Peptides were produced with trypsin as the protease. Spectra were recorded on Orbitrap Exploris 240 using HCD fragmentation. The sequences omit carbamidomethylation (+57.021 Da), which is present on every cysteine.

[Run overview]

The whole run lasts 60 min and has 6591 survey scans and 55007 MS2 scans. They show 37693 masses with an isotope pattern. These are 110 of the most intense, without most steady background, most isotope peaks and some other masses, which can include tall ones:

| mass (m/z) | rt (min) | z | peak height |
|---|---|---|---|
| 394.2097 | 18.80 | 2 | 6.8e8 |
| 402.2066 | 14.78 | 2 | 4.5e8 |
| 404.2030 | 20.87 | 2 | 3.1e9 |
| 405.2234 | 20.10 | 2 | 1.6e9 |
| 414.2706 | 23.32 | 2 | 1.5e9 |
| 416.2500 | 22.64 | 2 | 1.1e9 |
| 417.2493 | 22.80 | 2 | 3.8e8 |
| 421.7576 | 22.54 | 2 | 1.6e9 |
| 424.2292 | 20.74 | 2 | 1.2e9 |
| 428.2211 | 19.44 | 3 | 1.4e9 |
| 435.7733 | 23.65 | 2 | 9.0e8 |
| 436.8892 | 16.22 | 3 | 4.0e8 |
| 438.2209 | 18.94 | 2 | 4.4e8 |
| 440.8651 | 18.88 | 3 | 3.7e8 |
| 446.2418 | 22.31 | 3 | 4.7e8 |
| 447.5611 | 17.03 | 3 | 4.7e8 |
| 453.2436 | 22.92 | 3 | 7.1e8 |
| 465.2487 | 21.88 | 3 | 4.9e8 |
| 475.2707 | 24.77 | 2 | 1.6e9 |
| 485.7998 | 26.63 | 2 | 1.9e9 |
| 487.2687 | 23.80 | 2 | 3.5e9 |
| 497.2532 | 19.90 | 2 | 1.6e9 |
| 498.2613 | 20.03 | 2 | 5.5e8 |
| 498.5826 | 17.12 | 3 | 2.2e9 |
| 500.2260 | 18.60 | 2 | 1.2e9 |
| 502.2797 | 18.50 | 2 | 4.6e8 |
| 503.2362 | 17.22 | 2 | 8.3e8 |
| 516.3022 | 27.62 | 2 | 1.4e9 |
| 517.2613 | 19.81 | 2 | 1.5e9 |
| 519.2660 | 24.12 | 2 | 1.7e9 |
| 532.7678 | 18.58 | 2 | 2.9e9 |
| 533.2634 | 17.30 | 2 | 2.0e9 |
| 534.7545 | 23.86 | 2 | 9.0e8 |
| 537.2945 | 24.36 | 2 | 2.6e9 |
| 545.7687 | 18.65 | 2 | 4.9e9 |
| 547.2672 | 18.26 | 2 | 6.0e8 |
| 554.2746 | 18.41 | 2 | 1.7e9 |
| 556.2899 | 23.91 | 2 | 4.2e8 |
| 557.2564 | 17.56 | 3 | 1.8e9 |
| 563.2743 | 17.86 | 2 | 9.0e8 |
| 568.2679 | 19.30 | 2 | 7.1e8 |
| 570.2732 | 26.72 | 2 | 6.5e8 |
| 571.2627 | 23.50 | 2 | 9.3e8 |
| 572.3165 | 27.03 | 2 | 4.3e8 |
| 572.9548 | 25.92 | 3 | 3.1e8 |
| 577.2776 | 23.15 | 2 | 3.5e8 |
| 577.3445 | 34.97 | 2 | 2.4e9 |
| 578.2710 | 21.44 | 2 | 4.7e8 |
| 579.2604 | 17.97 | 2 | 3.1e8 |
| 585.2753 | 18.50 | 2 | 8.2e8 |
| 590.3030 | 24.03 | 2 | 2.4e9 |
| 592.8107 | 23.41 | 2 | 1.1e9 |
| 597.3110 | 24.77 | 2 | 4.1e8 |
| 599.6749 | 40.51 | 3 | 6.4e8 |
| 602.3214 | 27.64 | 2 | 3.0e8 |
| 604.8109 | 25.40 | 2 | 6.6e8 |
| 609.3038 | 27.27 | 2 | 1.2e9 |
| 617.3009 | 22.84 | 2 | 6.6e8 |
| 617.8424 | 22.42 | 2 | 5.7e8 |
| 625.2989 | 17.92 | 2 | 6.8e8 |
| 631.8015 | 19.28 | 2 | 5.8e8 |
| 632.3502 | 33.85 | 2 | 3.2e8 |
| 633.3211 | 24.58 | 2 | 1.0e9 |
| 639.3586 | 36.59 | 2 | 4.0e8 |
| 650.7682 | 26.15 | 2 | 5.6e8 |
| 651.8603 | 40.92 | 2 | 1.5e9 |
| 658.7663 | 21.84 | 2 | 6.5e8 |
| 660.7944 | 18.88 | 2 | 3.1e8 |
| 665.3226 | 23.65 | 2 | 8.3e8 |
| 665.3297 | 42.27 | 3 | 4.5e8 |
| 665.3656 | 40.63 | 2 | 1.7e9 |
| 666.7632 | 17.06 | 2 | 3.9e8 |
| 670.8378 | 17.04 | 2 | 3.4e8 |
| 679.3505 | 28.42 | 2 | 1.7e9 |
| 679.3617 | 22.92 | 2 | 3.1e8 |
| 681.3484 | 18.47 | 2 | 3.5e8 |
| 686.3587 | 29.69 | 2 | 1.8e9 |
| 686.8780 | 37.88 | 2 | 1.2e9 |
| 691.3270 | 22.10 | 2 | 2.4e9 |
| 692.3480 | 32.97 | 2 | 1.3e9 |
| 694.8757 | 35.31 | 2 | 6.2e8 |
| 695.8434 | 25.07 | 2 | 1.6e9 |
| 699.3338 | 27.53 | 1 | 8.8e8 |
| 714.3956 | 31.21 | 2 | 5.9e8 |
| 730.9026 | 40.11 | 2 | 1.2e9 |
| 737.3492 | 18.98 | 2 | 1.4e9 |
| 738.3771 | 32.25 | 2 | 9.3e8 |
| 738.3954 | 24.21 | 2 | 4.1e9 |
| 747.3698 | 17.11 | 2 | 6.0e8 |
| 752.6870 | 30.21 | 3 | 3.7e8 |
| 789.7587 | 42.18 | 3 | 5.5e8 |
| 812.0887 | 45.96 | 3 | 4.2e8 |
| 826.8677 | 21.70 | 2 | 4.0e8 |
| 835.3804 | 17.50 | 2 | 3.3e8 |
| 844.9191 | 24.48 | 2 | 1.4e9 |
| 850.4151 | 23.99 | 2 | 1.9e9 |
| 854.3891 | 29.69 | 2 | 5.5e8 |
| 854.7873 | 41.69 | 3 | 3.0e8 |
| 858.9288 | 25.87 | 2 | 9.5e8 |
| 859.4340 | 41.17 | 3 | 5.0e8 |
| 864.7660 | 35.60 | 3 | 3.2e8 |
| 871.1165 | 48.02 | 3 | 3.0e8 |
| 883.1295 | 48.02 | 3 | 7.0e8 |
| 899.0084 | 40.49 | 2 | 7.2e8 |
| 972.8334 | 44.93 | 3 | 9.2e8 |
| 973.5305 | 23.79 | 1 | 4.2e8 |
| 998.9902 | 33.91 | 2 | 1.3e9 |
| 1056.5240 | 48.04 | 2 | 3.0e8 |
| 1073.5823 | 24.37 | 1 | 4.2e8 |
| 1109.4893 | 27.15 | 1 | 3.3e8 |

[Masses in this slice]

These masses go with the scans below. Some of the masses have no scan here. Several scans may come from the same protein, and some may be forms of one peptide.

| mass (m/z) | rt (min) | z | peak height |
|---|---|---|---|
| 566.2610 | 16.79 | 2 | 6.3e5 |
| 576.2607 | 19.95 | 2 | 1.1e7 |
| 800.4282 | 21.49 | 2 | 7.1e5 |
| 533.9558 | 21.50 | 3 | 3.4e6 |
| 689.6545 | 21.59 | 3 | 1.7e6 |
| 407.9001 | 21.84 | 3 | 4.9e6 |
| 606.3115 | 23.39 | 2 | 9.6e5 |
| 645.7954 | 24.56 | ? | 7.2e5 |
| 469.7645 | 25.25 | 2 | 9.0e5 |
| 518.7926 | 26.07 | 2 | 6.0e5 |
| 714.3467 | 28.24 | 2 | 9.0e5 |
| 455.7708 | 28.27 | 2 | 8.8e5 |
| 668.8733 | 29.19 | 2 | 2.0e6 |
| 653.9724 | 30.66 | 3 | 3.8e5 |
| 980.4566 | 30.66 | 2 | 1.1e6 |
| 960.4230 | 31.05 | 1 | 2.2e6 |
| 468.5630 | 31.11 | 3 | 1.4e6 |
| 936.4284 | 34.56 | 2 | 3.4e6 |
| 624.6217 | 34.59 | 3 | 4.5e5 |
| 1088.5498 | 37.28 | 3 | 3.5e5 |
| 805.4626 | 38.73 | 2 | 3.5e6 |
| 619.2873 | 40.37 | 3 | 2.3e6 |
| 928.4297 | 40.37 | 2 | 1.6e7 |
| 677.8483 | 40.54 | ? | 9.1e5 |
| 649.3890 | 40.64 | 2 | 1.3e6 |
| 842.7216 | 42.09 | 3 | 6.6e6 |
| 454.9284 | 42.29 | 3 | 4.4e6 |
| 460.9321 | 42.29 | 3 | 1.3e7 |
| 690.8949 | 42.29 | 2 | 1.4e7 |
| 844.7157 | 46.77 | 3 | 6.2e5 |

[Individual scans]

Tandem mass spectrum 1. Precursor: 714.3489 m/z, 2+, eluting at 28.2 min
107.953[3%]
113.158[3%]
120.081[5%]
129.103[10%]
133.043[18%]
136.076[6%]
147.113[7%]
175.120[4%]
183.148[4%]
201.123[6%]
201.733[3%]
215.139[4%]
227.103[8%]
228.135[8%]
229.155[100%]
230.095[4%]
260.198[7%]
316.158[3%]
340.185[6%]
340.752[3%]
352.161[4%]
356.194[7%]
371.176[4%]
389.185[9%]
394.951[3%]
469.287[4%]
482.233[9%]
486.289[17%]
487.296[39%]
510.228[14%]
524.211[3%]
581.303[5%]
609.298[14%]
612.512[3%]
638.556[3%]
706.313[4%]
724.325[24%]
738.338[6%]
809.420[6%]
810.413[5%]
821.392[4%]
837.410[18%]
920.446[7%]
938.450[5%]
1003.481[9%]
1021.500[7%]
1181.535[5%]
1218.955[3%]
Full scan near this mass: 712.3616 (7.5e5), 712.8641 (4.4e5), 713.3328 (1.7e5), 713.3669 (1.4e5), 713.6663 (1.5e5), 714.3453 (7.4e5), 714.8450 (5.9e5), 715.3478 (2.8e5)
Identified fragments: 133.043 imm(C(cam)) | 201.123 b2 | 215.139 internal LT | 229.155 y2 | 352.161 internal DHV | 371.176 y3-H2O | 389.185 y3 | 482.233 a5 | 510.228 b5 | 581.303 a6 | 609.298 b6 | 706.313 b7-H2O | 724.325 b7 | 809.420 a8 | 837.410 b8 | 920.446 b9-H2O | 938.450 b9 | 1021.500 b10-H2O | 1181.535 b11-H2O
Top hit: VTGDHVDLTTCPL
Chance of being right: 99%

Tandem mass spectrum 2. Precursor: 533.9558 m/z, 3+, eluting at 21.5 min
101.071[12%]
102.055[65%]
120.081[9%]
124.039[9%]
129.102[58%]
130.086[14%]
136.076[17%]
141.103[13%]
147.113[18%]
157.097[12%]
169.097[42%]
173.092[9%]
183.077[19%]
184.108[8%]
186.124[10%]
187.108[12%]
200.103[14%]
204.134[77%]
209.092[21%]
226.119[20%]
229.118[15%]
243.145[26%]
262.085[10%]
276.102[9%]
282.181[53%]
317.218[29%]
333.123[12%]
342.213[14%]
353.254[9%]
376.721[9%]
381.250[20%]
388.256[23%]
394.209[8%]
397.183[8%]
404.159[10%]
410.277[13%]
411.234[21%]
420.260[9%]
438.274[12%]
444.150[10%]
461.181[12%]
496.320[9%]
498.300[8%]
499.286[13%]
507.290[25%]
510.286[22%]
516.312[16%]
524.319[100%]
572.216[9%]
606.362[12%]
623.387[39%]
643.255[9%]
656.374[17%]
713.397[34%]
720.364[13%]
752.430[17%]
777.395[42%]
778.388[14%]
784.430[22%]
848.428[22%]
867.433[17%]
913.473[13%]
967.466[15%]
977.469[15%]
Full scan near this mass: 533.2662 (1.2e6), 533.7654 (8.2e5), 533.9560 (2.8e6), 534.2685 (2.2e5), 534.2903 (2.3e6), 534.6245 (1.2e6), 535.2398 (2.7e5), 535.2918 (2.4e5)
Identified fragments: 101.071 imm(Q) | 102.055 imm(E) | 129.102 y1-H2O | 130.086 y1-NH3 | 141.103 internal PA-CO | 147.113 y1 | 169.097 internal PA | 186.124 y2-H2O | 187.108 y2-NH3 | 200.103 internal QA | 204.134 y2 | 226.119 b2-NH3 | 229.118 internal VE | 243.145 b2 | 262.085 internal GGM(ox) | 276.102 internal M(ox)Q | 282.181 internal PAI | 317.218 y3 | 333.123 internal GM(ox)Q | 376.721 b7^2 | 381.250 internal PAIV | 388.256 y4 | 394.209 b4-NH3 | 404.159 internal GM(ox)QA | 410.277 internal KPAI | 411.234 b4 | 496.320 a5 | 499.286 y5-NH3 | 507.290 b5-NH3 | 516.312 y5 | 524.319 b5 | 606.362 b6-NH3 | 623.387 b6 | 656.374 y7-CH4SO | 713.397 y8-CH4SO | 720.364 y7 | 752.430 b7 | 777.395 y8 | 784.430 y9-CH4SO | 848.428 y9 | 913.473 y10-CH4SO | 977.469 y10
Top hit: NKPAIVEAGGM(ox)QALGK
Chance of being right: 99%

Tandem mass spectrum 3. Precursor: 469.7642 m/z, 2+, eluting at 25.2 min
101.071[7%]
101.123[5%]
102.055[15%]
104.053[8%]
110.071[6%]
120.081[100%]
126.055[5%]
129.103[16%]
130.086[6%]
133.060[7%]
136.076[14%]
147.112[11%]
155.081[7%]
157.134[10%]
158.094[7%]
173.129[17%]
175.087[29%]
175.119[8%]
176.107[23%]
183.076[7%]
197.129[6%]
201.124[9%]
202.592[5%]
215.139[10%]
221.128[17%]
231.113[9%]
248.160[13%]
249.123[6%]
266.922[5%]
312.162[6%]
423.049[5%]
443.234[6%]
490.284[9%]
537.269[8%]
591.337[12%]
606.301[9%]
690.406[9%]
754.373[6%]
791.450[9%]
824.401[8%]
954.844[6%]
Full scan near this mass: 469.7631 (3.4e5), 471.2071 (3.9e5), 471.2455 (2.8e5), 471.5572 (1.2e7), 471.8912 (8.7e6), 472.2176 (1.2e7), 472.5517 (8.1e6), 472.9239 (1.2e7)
Identified fragments: 102.055 imm(E) | 120.081 imm(F) | 129.103 y1-H2O | 130.086 y1-NH3 | 147.112 y1 | 173.129 internal TV-CO | 197.129 internal TL-H2O | 201.124 internal TV | 215.139 internal TL | 221.128 a2 | 231.113 b2-H2O | 248.160 y2 | 249.123 b2 | 490.284 y4 | 591.337 y5 | 690.406 y6 | 791.450 y7
Top hit: FTVTLETK
Chance of being right: 99%

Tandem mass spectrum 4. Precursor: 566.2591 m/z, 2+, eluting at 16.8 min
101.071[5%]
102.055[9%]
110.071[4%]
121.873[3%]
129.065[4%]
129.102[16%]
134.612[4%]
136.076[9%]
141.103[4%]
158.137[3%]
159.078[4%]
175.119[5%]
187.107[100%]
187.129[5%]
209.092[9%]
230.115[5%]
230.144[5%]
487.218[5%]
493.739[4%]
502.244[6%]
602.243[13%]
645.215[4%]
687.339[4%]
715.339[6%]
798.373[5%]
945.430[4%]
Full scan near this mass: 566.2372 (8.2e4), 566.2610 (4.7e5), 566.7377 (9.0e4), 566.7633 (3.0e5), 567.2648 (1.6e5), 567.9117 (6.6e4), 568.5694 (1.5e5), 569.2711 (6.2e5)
Identified fragments: 101.071 a2 | 102.055 imm(E) | 129.065 b2 | 187.107 y2 | 487.218 b5 | 602.243 b6 | 715.339 b7 | 798.373 b8-H2O | 945.430 b9
Top hit: AGDKDDITEPA
Chance of being right: 99%

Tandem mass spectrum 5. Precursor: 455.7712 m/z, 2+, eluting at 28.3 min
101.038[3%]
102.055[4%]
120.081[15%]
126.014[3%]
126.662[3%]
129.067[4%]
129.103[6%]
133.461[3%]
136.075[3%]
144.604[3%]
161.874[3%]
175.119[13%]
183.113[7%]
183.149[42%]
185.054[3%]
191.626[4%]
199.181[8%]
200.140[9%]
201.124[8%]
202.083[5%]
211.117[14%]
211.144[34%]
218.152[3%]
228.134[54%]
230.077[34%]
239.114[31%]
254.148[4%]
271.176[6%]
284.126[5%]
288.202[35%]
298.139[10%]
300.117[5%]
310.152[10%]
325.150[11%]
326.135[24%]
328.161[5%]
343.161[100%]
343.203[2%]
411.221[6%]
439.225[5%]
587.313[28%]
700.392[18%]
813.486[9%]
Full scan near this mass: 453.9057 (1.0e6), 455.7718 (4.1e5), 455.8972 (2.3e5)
Identified fragments: 175.119 y1 | 183.149 a2 | 211.144 b2 | 271.176 y2-NH3 | 288.202 y2 | 300.117 internal PSD | 587.313 y5 | 700.392 y6 | 813.486 y7
Top hit: PLLPSDLR
Chance of being right: 98%

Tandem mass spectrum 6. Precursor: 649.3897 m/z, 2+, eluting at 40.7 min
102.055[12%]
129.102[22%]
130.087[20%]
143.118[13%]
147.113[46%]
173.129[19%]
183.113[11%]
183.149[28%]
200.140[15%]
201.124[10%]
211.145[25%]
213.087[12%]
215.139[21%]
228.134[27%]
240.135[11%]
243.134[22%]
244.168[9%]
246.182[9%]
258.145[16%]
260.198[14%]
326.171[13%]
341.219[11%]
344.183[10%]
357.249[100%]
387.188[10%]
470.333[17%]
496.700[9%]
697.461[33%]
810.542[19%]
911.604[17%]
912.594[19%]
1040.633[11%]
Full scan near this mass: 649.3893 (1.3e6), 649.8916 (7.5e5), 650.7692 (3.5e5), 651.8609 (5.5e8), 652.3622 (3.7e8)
Identified fragments: 102.055 imm(E) | 129.102 y1-H2O | 130.087 y1-NH3 | 147.113 y1 | 183.149 internal IP-CO | 200.140 internal LN-CO | 211.145 internal IP | 215.139 internal TL | 228.134 internal LN | 240.135 b3-H2O | 243.134 internal LE | 258.145 b3 | 260.198 y2 | 326.171 internal LET-H2O | 341.219 internal LLN | 344.183 internal LET | 357.249 y3 | 387.188 b4 | 470.333 y4 | 697.461 y6 | 810.542 y7 | 1040.633 y9
Top hit: SGLETLLNIPIK
Chance of being right: 99%

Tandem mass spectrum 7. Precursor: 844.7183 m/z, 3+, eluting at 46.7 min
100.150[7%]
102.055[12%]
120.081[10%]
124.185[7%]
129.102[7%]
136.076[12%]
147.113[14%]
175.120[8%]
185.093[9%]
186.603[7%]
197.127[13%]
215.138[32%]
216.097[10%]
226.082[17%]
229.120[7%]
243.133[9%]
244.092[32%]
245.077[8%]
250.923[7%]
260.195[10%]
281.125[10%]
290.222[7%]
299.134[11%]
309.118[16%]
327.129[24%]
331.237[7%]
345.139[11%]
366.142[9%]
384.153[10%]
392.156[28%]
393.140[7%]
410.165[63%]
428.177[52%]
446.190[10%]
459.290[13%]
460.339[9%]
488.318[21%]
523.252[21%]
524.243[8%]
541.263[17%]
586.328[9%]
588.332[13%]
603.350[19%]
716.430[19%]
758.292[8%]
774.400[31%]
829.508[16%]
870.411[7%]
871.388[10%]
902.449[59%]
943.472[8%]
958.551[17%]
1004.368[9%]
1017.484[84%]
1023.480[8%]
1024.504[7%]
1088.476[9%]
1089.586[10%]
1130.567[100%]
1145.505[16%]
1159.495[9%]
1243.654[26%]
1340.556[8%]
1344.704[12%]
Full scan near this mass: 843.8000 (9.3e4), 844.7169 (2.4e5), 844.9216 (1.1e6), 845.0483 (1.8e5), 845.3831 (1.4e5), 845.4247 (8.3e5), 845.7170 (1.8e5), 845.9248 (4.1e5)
Identified fragments: 102.055 a1 | 120.081 imm(F) | 175.120 y1 | 215.138 a2 | 243.133 b2 | 488.318 y4 | 586.328 y5-NH3 | 603.350 y5 | 716.430 y6 | 829.508 y7 | 943.472 y16^2 | 958.551 y8 | 1023.480 y17^2 | 1089.586 y9 | 1145.505 y19^2
Top hit: ELDECFAQANDQMEILDSLIR with a sodium ion in place of a proton (+21.982 Da) (unlocalised)
Chance of being right: 90%

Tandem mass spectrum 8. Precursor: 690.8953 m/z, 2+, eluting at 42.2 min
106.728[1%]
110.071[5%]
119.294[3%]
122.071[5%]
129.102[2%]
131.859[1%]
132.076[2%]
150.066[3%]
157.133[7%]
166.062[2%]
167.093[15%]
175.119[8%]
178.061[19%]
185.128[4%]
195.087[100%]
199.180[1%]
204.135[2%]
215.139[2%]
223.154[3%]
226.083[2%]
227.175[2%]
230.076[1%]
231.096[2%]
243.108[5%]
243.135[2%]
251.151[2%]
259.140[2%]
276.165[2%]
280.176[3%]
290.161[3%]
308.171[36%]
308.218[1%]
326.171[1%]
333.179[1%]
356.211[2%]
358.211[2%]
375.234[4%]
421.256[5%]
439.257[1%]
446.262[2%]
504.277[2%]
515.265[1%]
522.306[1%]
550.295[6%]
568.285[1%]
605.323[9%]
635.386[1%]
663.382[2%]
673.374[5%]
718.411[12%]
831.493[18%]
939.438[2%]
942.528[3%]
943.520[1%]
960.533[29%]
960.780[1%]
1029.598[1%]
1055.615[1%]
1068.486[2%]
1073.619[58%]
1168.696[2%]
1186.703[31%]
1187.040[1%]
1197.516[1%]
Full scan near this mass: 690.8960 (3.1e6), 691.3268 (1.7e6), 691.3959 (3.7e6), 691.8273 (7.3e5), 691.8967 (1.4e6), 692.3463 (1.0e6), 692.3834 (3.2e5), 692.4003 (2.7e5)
Identified fragments: 110.071 imm(H) | 167.093 a2 | 175.119 y1 | 195.087 b2 | 199.180 internal IL-CO | 215.139 internal LT | 223.154 internal HI-CO | 227.175 internal IL | 231.096 internal TE | 243.135 internal LE | 251.151 internal HI | 259.140 y2-NH3 | 276.165 y2 | 280.176 a3 | 290.161 b3-H2O | 308.171 b3 | 358.211 y3-NH3 | 375.234 y3 | 421.256 b4 | 439.257 b8^2 | 504.277 y4 | 522.306 a5 | 550.295 b5 | 605.323 y5 | 635.386 a6 | 663.382 b6 | 718.411 y6 | 831.493 y7 | 942.528 y8-H2O | 960.533 y8 | 1055.615 y9-H2O | 1073.619 y9 | 1168.696 y10-H2O | 1186.703 y10
Top hit: GHILELLTEVTR
Chance of being right: 99%
Likely interfering peptide: ALEESNYELEGK, 2+, precursor 691.33. Ions: 185.128 b2 | 204.135 y2 | 333.179 y3 | 446.262 y4 | 939.438 y8 | 1068.486 y9

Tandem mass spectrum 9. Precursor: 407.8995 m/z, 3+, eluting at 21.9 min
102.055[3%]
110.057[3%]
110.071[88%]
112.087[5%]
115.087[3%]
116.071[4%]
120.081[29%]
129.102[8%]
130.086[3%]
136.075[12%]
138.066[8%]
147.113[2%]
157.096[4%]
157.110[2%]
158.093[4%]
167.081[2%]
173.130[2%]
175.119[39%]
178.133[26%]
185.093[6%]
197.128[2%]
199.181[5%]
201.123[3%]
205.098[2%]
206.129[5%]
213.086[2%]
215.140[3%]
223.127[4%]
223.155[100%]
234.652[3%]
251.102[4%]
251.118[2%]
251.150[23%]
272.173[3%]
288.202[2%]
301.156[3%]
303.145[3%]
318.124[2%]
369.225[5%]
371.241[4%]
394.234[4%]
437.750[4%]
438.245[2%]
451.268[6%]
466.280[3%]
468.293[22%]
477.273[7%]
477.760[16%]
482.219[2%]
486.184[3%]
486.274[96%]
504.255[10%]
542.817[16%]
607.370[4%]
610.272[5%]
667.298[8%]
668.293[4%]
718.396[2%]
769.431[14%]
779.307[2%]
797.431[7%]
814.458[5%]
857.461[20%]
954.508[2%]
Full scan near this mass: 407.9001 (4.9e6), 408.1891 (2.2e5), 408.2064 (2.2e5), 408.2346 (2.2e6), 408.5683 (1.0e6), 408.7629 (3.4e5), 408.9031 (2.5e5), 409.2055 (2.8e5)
Identified fragments: 110.071 imm(H) | 112.087 imm(R-NH3) | 136.075 imm(Y) | 157.096 internal PS-CO | 157.110 y1-H2O | 158.093 y1-NH3 | 167.081 internal PS-H2O | 175.119 y1 | 185.093 internal PS | 197.128 internal PV | 223.155 a2 | 234.652 y4^2 | 251.102 internal SY | 251.150 b2 | 371.241 y3 | 394.234 y6^2 | 437.750 y7^2 | 451.268 y4-NH3 | 468.293 y4 | 477.273 y8-H2O^2 | 477.760 y8-NH3^2 | 486.274 y8^2 | 504.255 internal PSYR | 542.817 y9^2 | 607.370 y5-NH3 | 857.461 y7-NH3 | 954.508 y8-NH3
Top hit: HIPSYRPPVR
Chance of being right: 99%

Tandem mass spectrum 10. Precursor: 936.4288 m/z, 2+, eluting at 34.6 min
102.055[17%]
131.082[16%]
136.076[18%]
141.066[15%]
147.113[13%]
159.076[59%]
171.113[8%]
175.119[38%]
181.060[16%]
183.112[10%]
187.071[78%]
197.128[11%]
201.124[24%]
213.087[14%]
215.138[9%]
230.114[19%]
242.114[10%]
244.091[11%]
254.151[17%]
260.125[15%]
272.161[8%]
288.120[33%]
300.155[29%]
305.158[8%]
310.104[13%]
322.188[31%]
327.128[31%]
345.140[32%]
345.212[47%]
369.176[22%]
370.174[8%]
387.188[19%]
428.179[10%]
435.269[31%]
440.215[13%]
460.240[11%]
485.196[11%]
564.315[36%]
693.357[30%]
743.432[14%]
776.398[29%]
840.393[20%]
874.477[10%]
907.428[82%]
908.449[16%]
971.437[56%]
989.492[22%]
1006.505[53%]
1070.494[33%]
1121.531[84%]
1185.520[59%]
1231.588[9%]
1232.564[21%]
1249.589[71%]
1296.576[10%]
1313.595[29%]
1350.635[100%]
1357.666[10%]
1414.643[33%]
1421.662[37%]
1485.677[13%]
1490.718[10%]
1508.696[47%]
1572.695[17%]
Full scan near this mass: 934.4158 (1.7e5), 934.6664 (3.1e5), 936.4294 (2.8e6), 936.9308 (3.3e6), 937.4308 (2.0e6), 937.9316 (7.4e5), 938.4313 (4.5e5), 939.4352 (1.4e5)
Identified fragments: 102.055 imm(E) | 159.076 a2 | 175.119 y1 | 187.071 b2 | 242.114 internal SAT-H2O | 260.125 internal SAT | 272.161 a3 | 300.155 b3 | 305.158 y2-NH3 | 322.188 y2 | 327.128 internal TQD-H2O | 345.140 internal TQD | 369.176 b4-H2O | 387.188 b4 | 435.269 y3 | 440.215 b5-H2O | 564.315 y4 | 693.357 y5 | 776.398 y6-CH4SO | 840.393 y6 | 971.437 y7 | 1006.505 y8-CH4SO | 1070.494 y8 | 1121.531 y9-CH4SO | 1185.520 y9 | 1249.589 y10-CH4SO | 1296.576 y10-NH3 | 1313.595 y10 | 1350.635 y11-CH4SO | 1414.643 y11 | 1485.677 y12 | 1572.695 y13
Top hit: GEISATQDVMM(ox)EEIFR
Chance of being right: 95%

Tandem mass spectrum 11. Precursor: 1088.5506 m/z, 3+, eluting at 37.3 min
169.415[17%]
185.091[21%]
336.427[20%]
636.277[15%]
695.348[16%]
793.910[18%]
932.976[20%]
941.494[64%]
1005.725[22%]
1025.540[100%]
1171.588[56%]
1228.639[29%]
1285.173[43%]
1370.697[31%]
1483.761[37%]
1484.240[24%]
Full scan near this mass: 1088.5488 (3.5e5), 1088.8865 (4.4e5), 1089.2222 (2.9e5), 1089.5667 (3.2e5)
Identified fragments: 185.091 b2 | 695.348 b7 | 793.910 y14^2 | 932.976 y17-NH3^2 | 941.494 y17^2 | 1025.540 y19^2 | 1171.588 y21^2 | 1285.173 y23^2
Top hit: SPNPEGINIYEPAPPTGPTQ(deam)RPLETLGNFR
Chance of being right: 35%
Other possibilities: SPNPEGINIYEPAPPTGPTQRPLETLGN(deam)FR, probability 15%

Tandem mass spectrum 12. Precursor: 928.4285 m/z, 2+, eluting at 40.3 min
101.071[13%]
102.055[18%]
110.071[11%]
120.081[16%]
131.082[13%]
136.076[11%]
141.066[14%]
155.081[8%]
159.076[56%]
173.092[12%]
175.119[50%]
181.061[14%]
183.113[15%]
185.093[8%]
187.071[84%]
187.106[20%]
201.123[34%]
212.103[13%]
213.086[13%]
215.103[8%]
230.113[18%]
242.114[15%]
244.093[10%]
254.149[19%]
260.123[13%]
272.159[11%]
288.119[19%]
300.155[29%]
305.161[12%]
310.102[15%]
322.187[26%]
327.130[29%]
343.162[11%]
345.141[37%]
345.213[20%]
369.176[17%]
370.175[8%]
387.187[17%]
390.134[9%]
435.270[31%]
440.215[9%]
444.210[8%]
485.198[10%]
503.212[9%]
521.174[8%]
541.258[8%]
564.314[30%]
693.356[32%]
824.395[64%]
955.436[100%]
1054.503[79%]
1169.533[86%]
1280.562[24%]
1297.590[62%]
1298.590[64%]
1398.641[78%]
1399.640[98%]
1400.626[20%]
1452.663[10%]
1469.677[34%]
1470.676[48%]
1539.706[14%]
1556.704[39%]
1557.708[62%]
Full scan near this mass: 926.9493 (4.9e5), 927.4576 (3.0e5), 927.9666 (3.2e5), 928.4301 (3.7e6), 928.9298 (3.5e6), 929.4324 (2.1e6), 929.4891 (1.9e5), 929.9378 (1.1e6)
Compared with scan 10, the neutral mass is about 16.00 Da lighter. Shared peaks include that scan's b2, b3, b4, y1, y2, y3, y4 and y5. Shifted by that mass: that scan's y6 to 824.395, y7 to 955.436, y8 to 1054.503, y9 to 1169.533, y10 to 1297.590.
Identified fragments: 101.071 imm(Q) | 102.055 imm(E) | 120.081 imm(F) | 155.081 internal AT-H2O | 159.076 a2 | 173.092 internal AT | 175.119 y1 | 183.113 internal IS-H2O | 187.071 b2 | 187.106 internal DV-CO | 201.123 internal IS | 212.103 internal TQ-H2O | 215.103 internal DV | 230.113 internal TQ | 242.114 internal SAT-H2O | 244.093 internal QD | 260.123 internal SAT | 272.159 a3 | 300.155 b3 | 305.161 y2-NH3 | 322.187 y2 | 327.130 internal TQD-H2O | 343.162 internal QDV | 345.141 internal TQD | 369.176 b4-H2O | 387.187 b4 | 390.134 internal MEE | 435.270 y3 | 440.215 b5-H2O | 444.210 internal TQDV | 521.174 internal MMEE | 541.258 b6-H2O | 564.314 y4 | 693.356 y5 | 824.395 y6 | 955.436 y7 | 1054.503 y8 | 1169.533 y9 | 1280.562 y10-NH3 | 1297.590 y10 | 1298.590 y10 M+1 | 1398.641 y11 | 1399.640 y11 M+1 | 1469.677 y12 | 1470.676 y12 M+1 | 1556.704 y13 | 1557.708 y13 M+1
Top hit: GEISATQDVMMEEIFR
Chance of being right: 99%

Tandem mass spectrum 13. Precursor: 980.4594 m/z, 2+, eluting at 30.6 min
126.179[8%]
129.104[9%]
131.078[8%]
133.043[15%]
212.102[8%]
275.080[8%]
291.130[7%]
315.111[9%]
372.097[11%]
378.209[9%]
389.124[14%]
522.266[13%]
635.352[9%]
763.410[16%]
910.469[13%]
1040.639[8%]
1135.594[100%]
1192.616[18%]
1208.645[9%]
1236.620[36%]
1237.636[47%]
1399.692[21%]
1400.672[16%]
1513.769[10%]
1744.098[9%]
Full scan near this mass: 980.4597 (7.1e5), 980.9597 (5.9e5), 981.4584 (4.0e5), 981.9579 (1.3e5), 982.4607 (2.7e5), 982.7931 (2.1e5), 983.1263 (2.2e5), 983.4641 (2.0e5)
Identified fragments: 133.043 imm(C(cam)) | 275.080 internal CN | 315.111 b3-H2O | 389.124 internal CNN | 522.266 y4 | 635.352 y5 | 763.410 y6 | 910.469 y7 | 1135.594 y9 | 1236.620 y10 | 1399.692 y11 | 1513.769 y12
Top hit: ATCNNYTPQFQLRPSY
Chance of being right: 99%

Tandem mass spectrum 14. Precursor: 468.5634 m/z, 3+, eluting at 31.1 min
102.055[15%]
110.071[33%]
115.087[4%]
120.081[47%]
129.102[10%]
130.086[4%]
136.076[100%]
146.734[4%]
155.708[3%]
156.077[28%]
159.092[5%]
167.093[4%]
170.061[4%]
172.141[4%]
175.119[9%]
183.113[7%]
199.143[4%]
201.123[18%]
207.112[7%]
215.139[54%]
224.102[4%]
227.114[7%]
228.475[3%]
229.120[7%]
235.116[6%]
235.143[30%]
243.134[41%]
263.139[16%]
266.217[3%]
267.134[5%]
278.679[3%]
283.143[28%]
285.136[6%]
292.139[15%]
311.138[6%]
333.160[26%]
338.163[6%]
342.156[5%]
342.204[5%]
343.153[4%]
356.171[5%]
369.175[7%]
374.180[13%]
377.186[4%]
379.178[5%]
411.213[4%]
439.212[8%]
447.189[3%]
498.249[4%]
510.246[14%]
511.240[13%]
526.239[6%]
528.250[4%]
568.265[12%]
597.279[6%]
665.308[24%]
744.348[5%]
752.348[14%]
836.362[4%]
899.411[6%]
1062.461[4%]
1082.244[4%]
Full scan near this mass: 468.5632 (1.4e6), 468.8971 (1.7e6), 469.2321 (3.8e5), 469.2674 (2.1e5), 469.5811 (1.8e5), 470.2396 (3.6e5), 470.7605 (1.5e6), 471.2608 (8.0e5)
Identified fragments: 102.055 imm(E) | 110.071 imm(H) | 120.081 imm(F) | 136.076 imm(Y) | 156.077 y1 | 201.123 internal EV-CO | 215.139 a2 | 227.114 y2 | 229.120 internal EV | 235.143 internal VY-CO | 243.134 b2 | 263.139 internal VY | 283.143 internal YF-CO | 285.136 internal HF | 292.139 internal PGH | 311.138 internal YF | 333.160 y6^2 | 342.156 internal GHF | 342.204 b3 | 356.171 y3-H2O | 374.180 y3 | 439.212 internal PGHF | 510.246 internal PGHFA | 511.240 y4 | 568.265 y5 | 665.308 y6 | 752.348 y7 | 899.411 y8 | 1062.461 y9
Top hit: LEVYFSPGHFAH
Chance of being right: 99%

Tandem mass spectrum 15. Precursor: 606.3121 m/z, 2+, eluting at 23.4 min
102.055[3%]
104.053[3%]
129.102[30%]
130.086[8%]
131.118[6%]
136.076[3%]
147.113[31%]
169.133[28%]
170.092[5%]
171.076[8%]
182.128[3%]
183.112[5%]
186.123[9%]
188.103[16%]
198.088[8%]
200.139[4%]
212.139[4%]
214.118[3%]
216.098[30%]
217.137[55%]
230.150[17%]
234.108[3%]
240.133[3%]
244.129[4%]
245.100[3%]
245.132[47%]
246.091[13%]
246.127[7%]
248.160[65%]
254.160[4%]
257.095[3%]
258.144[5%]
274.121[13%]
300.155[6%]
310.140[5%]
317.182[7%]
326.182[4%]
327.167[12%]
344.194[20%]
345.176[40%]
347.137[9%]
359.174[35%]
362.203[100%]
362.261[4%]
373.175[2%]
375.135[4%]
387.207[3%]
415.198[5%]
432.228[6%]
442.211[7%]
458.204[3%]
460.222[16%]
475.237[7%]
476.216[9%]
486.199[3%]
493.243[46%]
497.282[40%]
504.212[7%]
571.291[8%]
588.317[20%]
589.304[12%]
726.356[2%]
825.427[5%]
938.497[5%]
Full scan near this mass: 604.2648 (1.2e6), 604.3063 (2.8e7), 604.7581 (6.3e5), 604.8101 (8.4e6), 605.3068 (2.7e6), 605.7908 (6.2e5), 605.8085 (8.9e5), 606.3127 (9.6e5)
Identified fragments: 244.129 y2 | 246.127 a2 | 274.121 b2 | 387.207 b3 | 497.282 y4 | 726.356 y6 | 825.427 y7 | 938.497 y8
Top hit: ICLVNDPRPQ
Chance of being right: 50%

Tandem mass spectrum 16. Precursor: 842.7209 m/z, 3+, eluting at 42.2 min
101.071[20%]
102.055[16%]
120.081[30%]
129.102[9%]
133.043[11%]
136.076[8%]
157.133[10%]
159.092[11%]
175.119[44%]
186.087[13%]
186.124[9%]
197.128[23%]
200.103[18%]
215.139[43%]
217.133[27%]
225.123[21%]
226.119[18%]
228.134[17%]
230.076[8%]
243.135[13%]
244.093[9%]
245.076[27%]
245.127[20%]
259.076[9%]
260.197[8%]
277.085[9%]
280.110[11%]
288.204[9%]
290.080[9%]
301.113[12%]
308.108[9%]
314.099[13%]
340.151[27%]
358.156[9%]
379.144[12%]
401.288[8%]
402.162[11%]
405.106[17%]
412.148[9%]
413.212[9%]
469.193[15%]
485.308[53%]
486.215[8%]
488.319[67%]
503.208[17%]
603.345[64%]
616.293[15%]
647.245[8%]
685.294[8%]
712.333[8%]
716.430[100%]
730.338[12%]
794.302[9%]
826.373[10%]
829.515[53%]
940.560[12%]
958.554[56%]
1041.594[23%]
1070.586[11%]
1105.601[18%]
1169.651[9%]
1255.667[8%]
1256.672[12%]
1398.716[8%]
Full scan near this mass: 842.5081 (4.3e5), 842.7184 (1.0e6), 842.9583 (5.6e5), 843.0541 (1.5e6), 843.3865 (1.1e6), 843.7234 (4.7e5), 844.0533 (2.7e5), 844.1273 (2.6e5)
Against scan 7, this peptide measures about 5.99 Da lighter. Shared peaks include scan 7's b2, y1, y4, y5, y6, y7 and y8.
Identified fragments: 101.071 imm(Q) | 102.055 a1 | 120.081 imm(F) | 133.043 imm(C(cam)) | 175.119 y1 | 186.087 internal AN | 200.103 internal AQ | 215.139 a2 | 225.123 b2-H2O | 230.076 internal ND | 243.135 b2 | 244.093 internal DQ | 245.076 internal DE | 259.076 internal M(ox)E-H2O | 277.085 internal M(ox)E | 280.110 internal CF-CO | 288.204 y2 | 290.080 internal EC | 301.113 internal AND | 308.108 internal CF | 340.151 b3-H2O | 379.144 internal CFA | 401.288 y3 | 405.106 internal DEC | 469.193 b4-H2O | 488.319 y4 | 603.345 y5 | 716.430 y6 | 794.302 b6 | 829.515 y7 | 958.554 y8 | 1041.594 y9-CH4SO | 1105.601 y9 | 1169.651 y10-CH4SO | 1398.716 y12-CH4SO
Top hit: ELDECFAQANDQM(ox)EILDSLIR
Chance of being right: 99%

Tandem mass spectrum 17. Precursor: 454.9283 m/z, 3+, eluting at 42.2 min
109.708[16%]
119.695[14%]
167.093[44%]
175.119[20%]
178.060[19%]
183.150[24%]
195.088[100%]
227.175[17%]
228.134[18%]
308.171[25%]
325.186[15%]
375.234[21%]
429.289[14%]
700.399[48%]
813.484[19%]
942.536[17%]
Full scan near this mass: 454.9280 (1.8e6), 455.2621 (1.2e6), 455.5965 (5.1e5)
Against scan 8, the neutral mass is about 18.01 Da lighter. Shared peaks include scan 8's b2, b3, y1 and y3. Moved by the same mass: that scan's y6 to 700.399, y7 to 813.484, y8 to 942.536.
Identified fragments: 167.093 a2 | 175.119 y1 | 195.088 b2 | 227.175 internal IL | 308.171 b3 | 375.234 y3 | 700.399 y6 | 813.484 y7 | 942.536 y8
Top hit: GHILELLT(-h2o)EVTR
Chance of being right: 55%
Other possibilities: GHILELLTE(-h2o)VTR, probability 30%

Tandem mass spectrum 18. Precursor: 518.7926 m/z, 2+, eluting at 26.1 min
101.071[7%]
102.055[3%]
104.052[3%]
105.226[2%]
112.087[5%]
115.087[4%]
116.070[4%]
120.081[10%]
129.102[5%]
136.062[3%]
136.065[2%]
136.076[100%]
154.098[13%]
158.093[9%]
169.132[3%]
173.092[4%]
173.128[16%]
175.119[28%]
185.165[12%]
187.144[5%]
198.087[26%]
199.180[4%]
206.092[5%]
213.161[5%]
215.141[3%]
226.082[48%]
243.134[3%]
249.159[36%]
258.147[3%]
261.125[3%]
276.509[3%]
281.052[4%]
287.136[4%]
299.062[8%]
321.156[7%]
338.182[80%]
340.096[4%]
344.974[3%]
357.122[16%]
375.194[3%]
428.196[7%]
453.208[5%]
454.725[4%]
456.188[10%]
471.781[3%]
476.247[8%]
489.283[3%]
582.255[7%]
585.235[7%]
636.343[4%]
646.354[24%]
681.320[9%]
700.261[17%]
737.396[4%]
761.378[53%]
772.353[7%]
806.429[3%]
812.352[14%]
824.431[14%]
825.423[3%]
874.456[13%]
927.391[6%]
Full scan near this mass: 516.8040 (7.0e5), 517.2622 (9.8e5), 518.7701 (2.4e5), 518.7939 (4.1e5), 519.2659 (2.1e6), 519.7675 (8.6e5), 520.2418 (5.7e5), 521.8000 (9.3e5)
Identified fragments: 112.087 imm(R-NH3) | 120.081 imm(F) | 158.093 y1-NH3 | 175.119 y1 | 185.165 a2 | 213.161 b2 | 489.283 y4 | 636.343 y5 | 737.396 y6 | 806.429 y7-H2O | 824.431 y7
Top hit: VLSTFSNIR
Chance of being right: 80%

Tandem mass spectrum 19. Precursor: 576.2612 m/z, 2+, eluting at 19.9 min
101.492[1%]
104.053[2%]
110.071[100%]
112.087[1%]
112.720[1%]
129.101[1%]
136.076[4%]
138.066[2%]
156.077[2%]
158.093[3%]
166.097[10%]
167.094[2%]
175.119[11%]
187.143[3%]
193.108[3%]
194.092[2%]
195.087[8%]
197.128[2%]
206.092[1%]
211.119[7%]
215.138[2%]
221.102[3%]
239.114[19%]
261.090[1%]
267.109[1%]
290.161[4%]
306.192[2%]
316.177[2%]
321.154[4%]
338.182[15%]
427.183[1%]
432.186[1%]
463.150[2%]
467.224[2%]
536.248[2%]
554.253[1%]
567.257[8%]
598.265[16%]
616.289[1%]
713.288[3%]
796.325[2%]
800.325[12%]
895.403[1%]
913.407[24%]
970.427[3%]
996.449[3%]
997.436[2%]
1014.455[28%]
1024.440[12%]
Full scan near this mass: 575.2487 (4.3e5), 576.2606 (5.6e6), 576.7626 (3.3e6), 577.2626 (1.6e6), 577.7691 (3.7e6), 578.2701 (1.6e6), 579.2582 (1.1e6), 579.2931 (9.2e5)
Identified fragments: 104.053 imm(M) | 110.071 imm(H) | 112.087 imm(R-NH3) | 136.076 imm(Y) | 158.093 y1-NH3 | 175.119 y1 | 187.143 internal TL-CO | 197.128 internal TL-H2O | 211.119 a2 | 215.138 internal TL | 221.102 b2-H2O | 239.114 b2 | 261.090 internal ME | 321.154 y2-NH3 | 338.182 y2 | 463.150 internal SDME | 467.224 y3 | 536.248 b5-H2O | 554.253 b5 | 567.257 precursor-H2O^2 | 598.265 y4 | 713.288 y5 | 796.325 b7-H2O | 800.325 y6 | 895.403 y7-H2O | 913.407 y7 | 996.449 y8-H2O | 997.436 y8-NH3 | 1014.455 y8
Top hit: HTLSDMEYR
Chance of being right: 99%

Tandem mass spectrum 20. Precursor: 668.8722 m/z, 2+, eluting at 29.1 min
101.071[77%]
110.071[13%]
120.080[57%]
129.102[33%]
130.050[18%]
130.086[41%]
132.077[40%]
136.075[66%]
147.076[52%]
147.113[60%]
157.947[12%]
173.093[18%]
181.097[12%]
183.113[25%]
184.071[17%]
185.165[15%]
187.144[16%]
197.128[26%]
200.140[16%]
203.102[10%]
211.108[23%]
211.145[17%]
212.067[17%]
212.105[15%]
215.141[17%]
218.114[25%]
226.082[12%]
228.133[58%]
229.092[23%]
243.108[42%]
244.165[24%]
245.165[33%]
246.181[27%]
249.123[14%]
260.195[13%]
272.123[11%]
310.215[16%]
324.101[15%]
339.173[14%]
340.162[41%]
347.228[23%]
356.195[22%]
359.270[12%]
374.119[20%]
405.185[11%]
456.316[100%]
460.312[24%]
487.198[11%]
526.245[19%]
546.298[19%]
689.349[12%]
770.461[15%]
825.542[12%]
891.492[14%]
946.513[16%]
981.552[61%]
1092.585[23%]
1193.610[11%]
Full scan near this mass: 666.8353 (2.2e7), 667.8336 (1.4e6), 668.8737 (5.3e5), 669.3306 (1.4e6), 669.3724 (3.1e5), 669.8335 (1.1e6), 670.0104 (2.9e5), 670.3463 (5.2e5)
Identified fragments: 101.071 imm(Q) | 129.102 y1-H2O | 130.086 y1-NH3 | 147.113 y1 | 200.140 a2 | 211.108 b2-NH3 | 228.133 b2 | 246.181 y2 | 310.215 internal PLV | 339.173 b3-NH3 | 340.162 internal NQP | 356.195 b3 | 359.270 y3 | 456.316 y4 | 526.245 internal PNQW | 770.461 y6 | 981.552 y8 | 1092.585 y9-NH3
Top hit: LNQPNQWPLVK
Chance of being right: 99%

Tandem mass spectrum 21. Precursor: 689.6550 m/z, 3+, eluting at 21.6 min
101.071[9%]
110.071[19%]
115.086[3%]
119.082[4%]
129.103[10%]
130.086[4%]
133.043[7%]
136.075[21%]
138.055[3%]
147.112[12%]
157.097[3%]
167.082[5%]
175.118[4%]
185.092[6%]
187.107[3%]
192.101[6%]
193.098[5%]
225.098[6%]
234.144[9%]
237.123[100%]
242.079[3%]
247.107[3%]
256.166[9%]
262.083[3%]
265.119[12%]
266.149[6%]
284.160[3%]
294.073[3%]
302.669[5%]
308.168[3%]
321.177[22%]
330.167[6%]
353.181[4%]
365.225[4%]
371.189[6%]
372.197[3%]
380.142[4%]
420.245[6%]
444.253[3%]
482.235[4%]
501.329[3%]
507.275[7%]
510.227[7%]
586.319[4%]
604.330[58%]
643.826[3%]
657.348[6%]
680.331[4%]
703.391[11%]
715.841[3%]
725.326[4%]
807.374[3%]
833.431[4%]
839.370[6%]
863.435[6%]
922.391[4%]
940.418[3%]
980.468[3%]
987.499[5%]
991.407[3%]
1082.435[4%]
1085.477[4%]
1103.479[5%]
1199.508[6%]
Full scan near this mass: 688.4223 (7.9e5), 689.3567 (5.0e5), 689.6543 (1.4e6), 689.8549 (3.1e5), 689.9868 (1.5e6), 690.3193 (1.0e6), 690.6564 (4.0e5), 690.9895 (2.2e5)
Identified fragments: 110.071 imm(H) | 129.103 y1-H2O | 130.086 y1-NH3 | 133.043 imm(C(cam)) | 136.075 imm(Y) | 147.112 y1 | 157.097 internal PS-CO | 167.082 internal PS-H2O | 185.092 internal PS | 187.107 internal SV | 225.098 internal HS | 234.144 y2 | 237.123 a2 | 247.107 b2-H2O | 265.119 b2 | 266.149 internal VPS-H2O | 284.160 internal VPS | 302.669 y6^2 | 321.177 y3 | 380.142 b3 | 420.245 y4 | 507.275 y5 | 586.319 y6-H2O | 604.330 y6 | 703.391 y7 | 715.841 y14^2 | 863.435 y8 | 1085.477 b11-H2O | 1103.479 b11
Top hit: TYDSGIHSGANTCVPSVSSK
Chance of being right: 99%

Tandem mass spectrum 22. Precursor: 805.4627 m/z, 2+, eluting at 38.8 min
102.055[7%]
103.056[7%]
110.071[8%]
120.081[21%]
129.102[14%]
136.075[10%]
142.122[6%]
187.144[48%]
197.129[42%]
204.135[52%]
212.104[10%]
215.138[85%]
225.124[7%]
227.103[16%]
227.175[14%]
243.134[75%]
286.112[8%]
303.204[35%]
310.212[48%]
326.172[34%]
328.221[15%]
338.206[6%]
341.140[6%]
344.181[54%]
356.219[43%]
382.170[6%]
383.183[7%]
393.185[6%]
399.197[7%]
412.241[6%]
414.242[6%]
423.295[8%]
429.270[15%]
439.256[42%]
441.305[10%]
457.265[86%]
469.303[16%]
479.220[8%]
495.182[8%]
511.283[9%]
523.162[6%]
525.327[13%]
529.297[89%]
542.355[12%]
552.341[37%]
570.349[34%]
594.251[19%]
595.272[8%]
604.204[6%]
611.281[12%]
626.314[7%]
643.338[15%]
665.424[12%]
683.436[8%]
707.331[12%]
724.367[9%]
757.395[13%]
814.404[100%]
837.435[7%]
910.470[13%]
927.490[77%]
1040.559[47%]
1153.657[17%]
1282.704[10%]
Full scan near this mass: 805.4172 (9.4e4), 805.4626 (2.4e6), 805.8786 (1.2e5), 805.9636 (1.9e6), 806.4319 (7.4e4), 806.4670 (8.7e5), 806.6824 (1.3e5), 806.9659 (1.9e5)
Identified fragments: 102.055 imm(E) | 129.102 y1-H2O | 187.144 a2 | 197.129 b2-H2O | 204.135 y2 | 212.104 internal NP | 215.138 b2 | 225.124 internal LE-H2O | 227.103 internal PE | 227.175 internal LL | 243.134 internal LE | 286.112 internal GNN | 303.204 y3 | 310.212 b3-H2O | 326.172 internal PEV | 328.221 b3 | 338.206 internal LEL-H2O | 344.181 internal TLE | 356.219 internal LEL | 399.197 y8-NH3^2 | 429.270 a4 | 439.256 b4-H2O | 457.265 b4 | 469.303 internal LELL | 511.283 y5-H2O | 529.297 y5 | 542.355 a5 | 552.341 b5-H2O | 570.349 b5 | 626.314 y6-NH3 | 643.338 y6 | 665.424 b6-H2O | 683.436 b6 | 814.404 y8 | 910.470 y9-NH3 | 927.490 y9 | 1040.559 y10 | 1153.657 y11 | 1282.704 y12
Top hit: ITLELLIGNNPEVGK
Chance of being right: 99%

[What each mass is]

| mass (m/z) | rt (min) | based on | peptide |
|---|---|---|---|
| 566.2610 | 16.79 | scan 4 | AGDKDDITEPA |
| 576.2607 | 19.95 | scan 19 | HTLSDMEYR |
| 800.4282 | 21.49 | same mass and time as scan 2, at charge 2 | NKPAIVEAGGM(ox)QALGK |
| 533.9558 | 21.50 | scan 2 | NKPAIVEAGGM(ox)QALGK |
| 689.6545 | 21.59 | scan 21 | TYDSGIHSGANTCVPSVSSK |
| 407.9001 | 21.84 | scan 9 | HIPSYRPPVR |
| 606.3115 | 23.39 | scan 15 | ICLVNDPRPQ (only a guess) |
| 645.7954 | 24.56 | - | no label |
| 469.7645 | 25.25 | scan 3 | FTVTLETK |
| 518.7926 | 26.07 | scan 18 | VLSTFSNIR (uncertain) |
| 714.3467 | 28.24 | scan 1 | VTGDHVDLTTCPL |
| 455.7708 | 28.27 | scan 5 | PLLPSDLR |
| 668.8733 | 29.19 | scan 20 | LNQPNQWPLVK |
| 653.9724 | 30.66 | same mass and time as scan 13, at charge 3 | ATCNNYTPQFQLRPSY |
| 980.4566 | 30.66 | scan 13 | ATCNNYTPQFQLRPSY |
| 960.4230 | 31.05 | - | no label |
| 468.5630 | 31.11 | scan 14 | LEVYFSPGHFAH |
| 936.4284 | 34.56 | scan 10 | GEISATQDVMM(ox)EEIFR |
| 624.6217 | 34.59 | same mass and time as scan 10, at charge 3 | GEISATQDVMM(ox)EEIFR |
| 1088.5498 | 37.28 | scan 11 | SPNPEGINIYEPAPPTGPTQ(deam)RPLETLGNFR (only a guess) |
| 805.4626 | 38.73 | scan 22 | ITLELLIGNNPEVGK |
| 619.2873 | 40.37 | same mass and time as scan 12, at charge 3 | GEISATQDVMMEEIFR |
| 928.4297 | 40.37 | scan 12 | GEISATQDVMMEEIFR |
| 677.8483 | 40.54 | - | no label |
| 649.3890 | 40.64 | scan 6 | SGLETLLNIPIK |
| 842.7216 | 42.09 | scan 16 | ELDECFAQANDQM(ox)EILDSLIR |
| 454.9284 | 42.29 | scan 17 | GHILELLT(-h2o)EVTR (site uncertain) |
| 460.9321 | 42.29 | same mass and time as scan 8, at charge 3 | GHILELLTEVTR |
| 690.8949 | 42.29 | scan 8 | GHILELLTEVTR |
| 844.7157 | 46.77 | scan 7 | ELDECFAQANDQMEILDSLIR + a sodium ion in place of a proton (+21.982 Da) (site open) |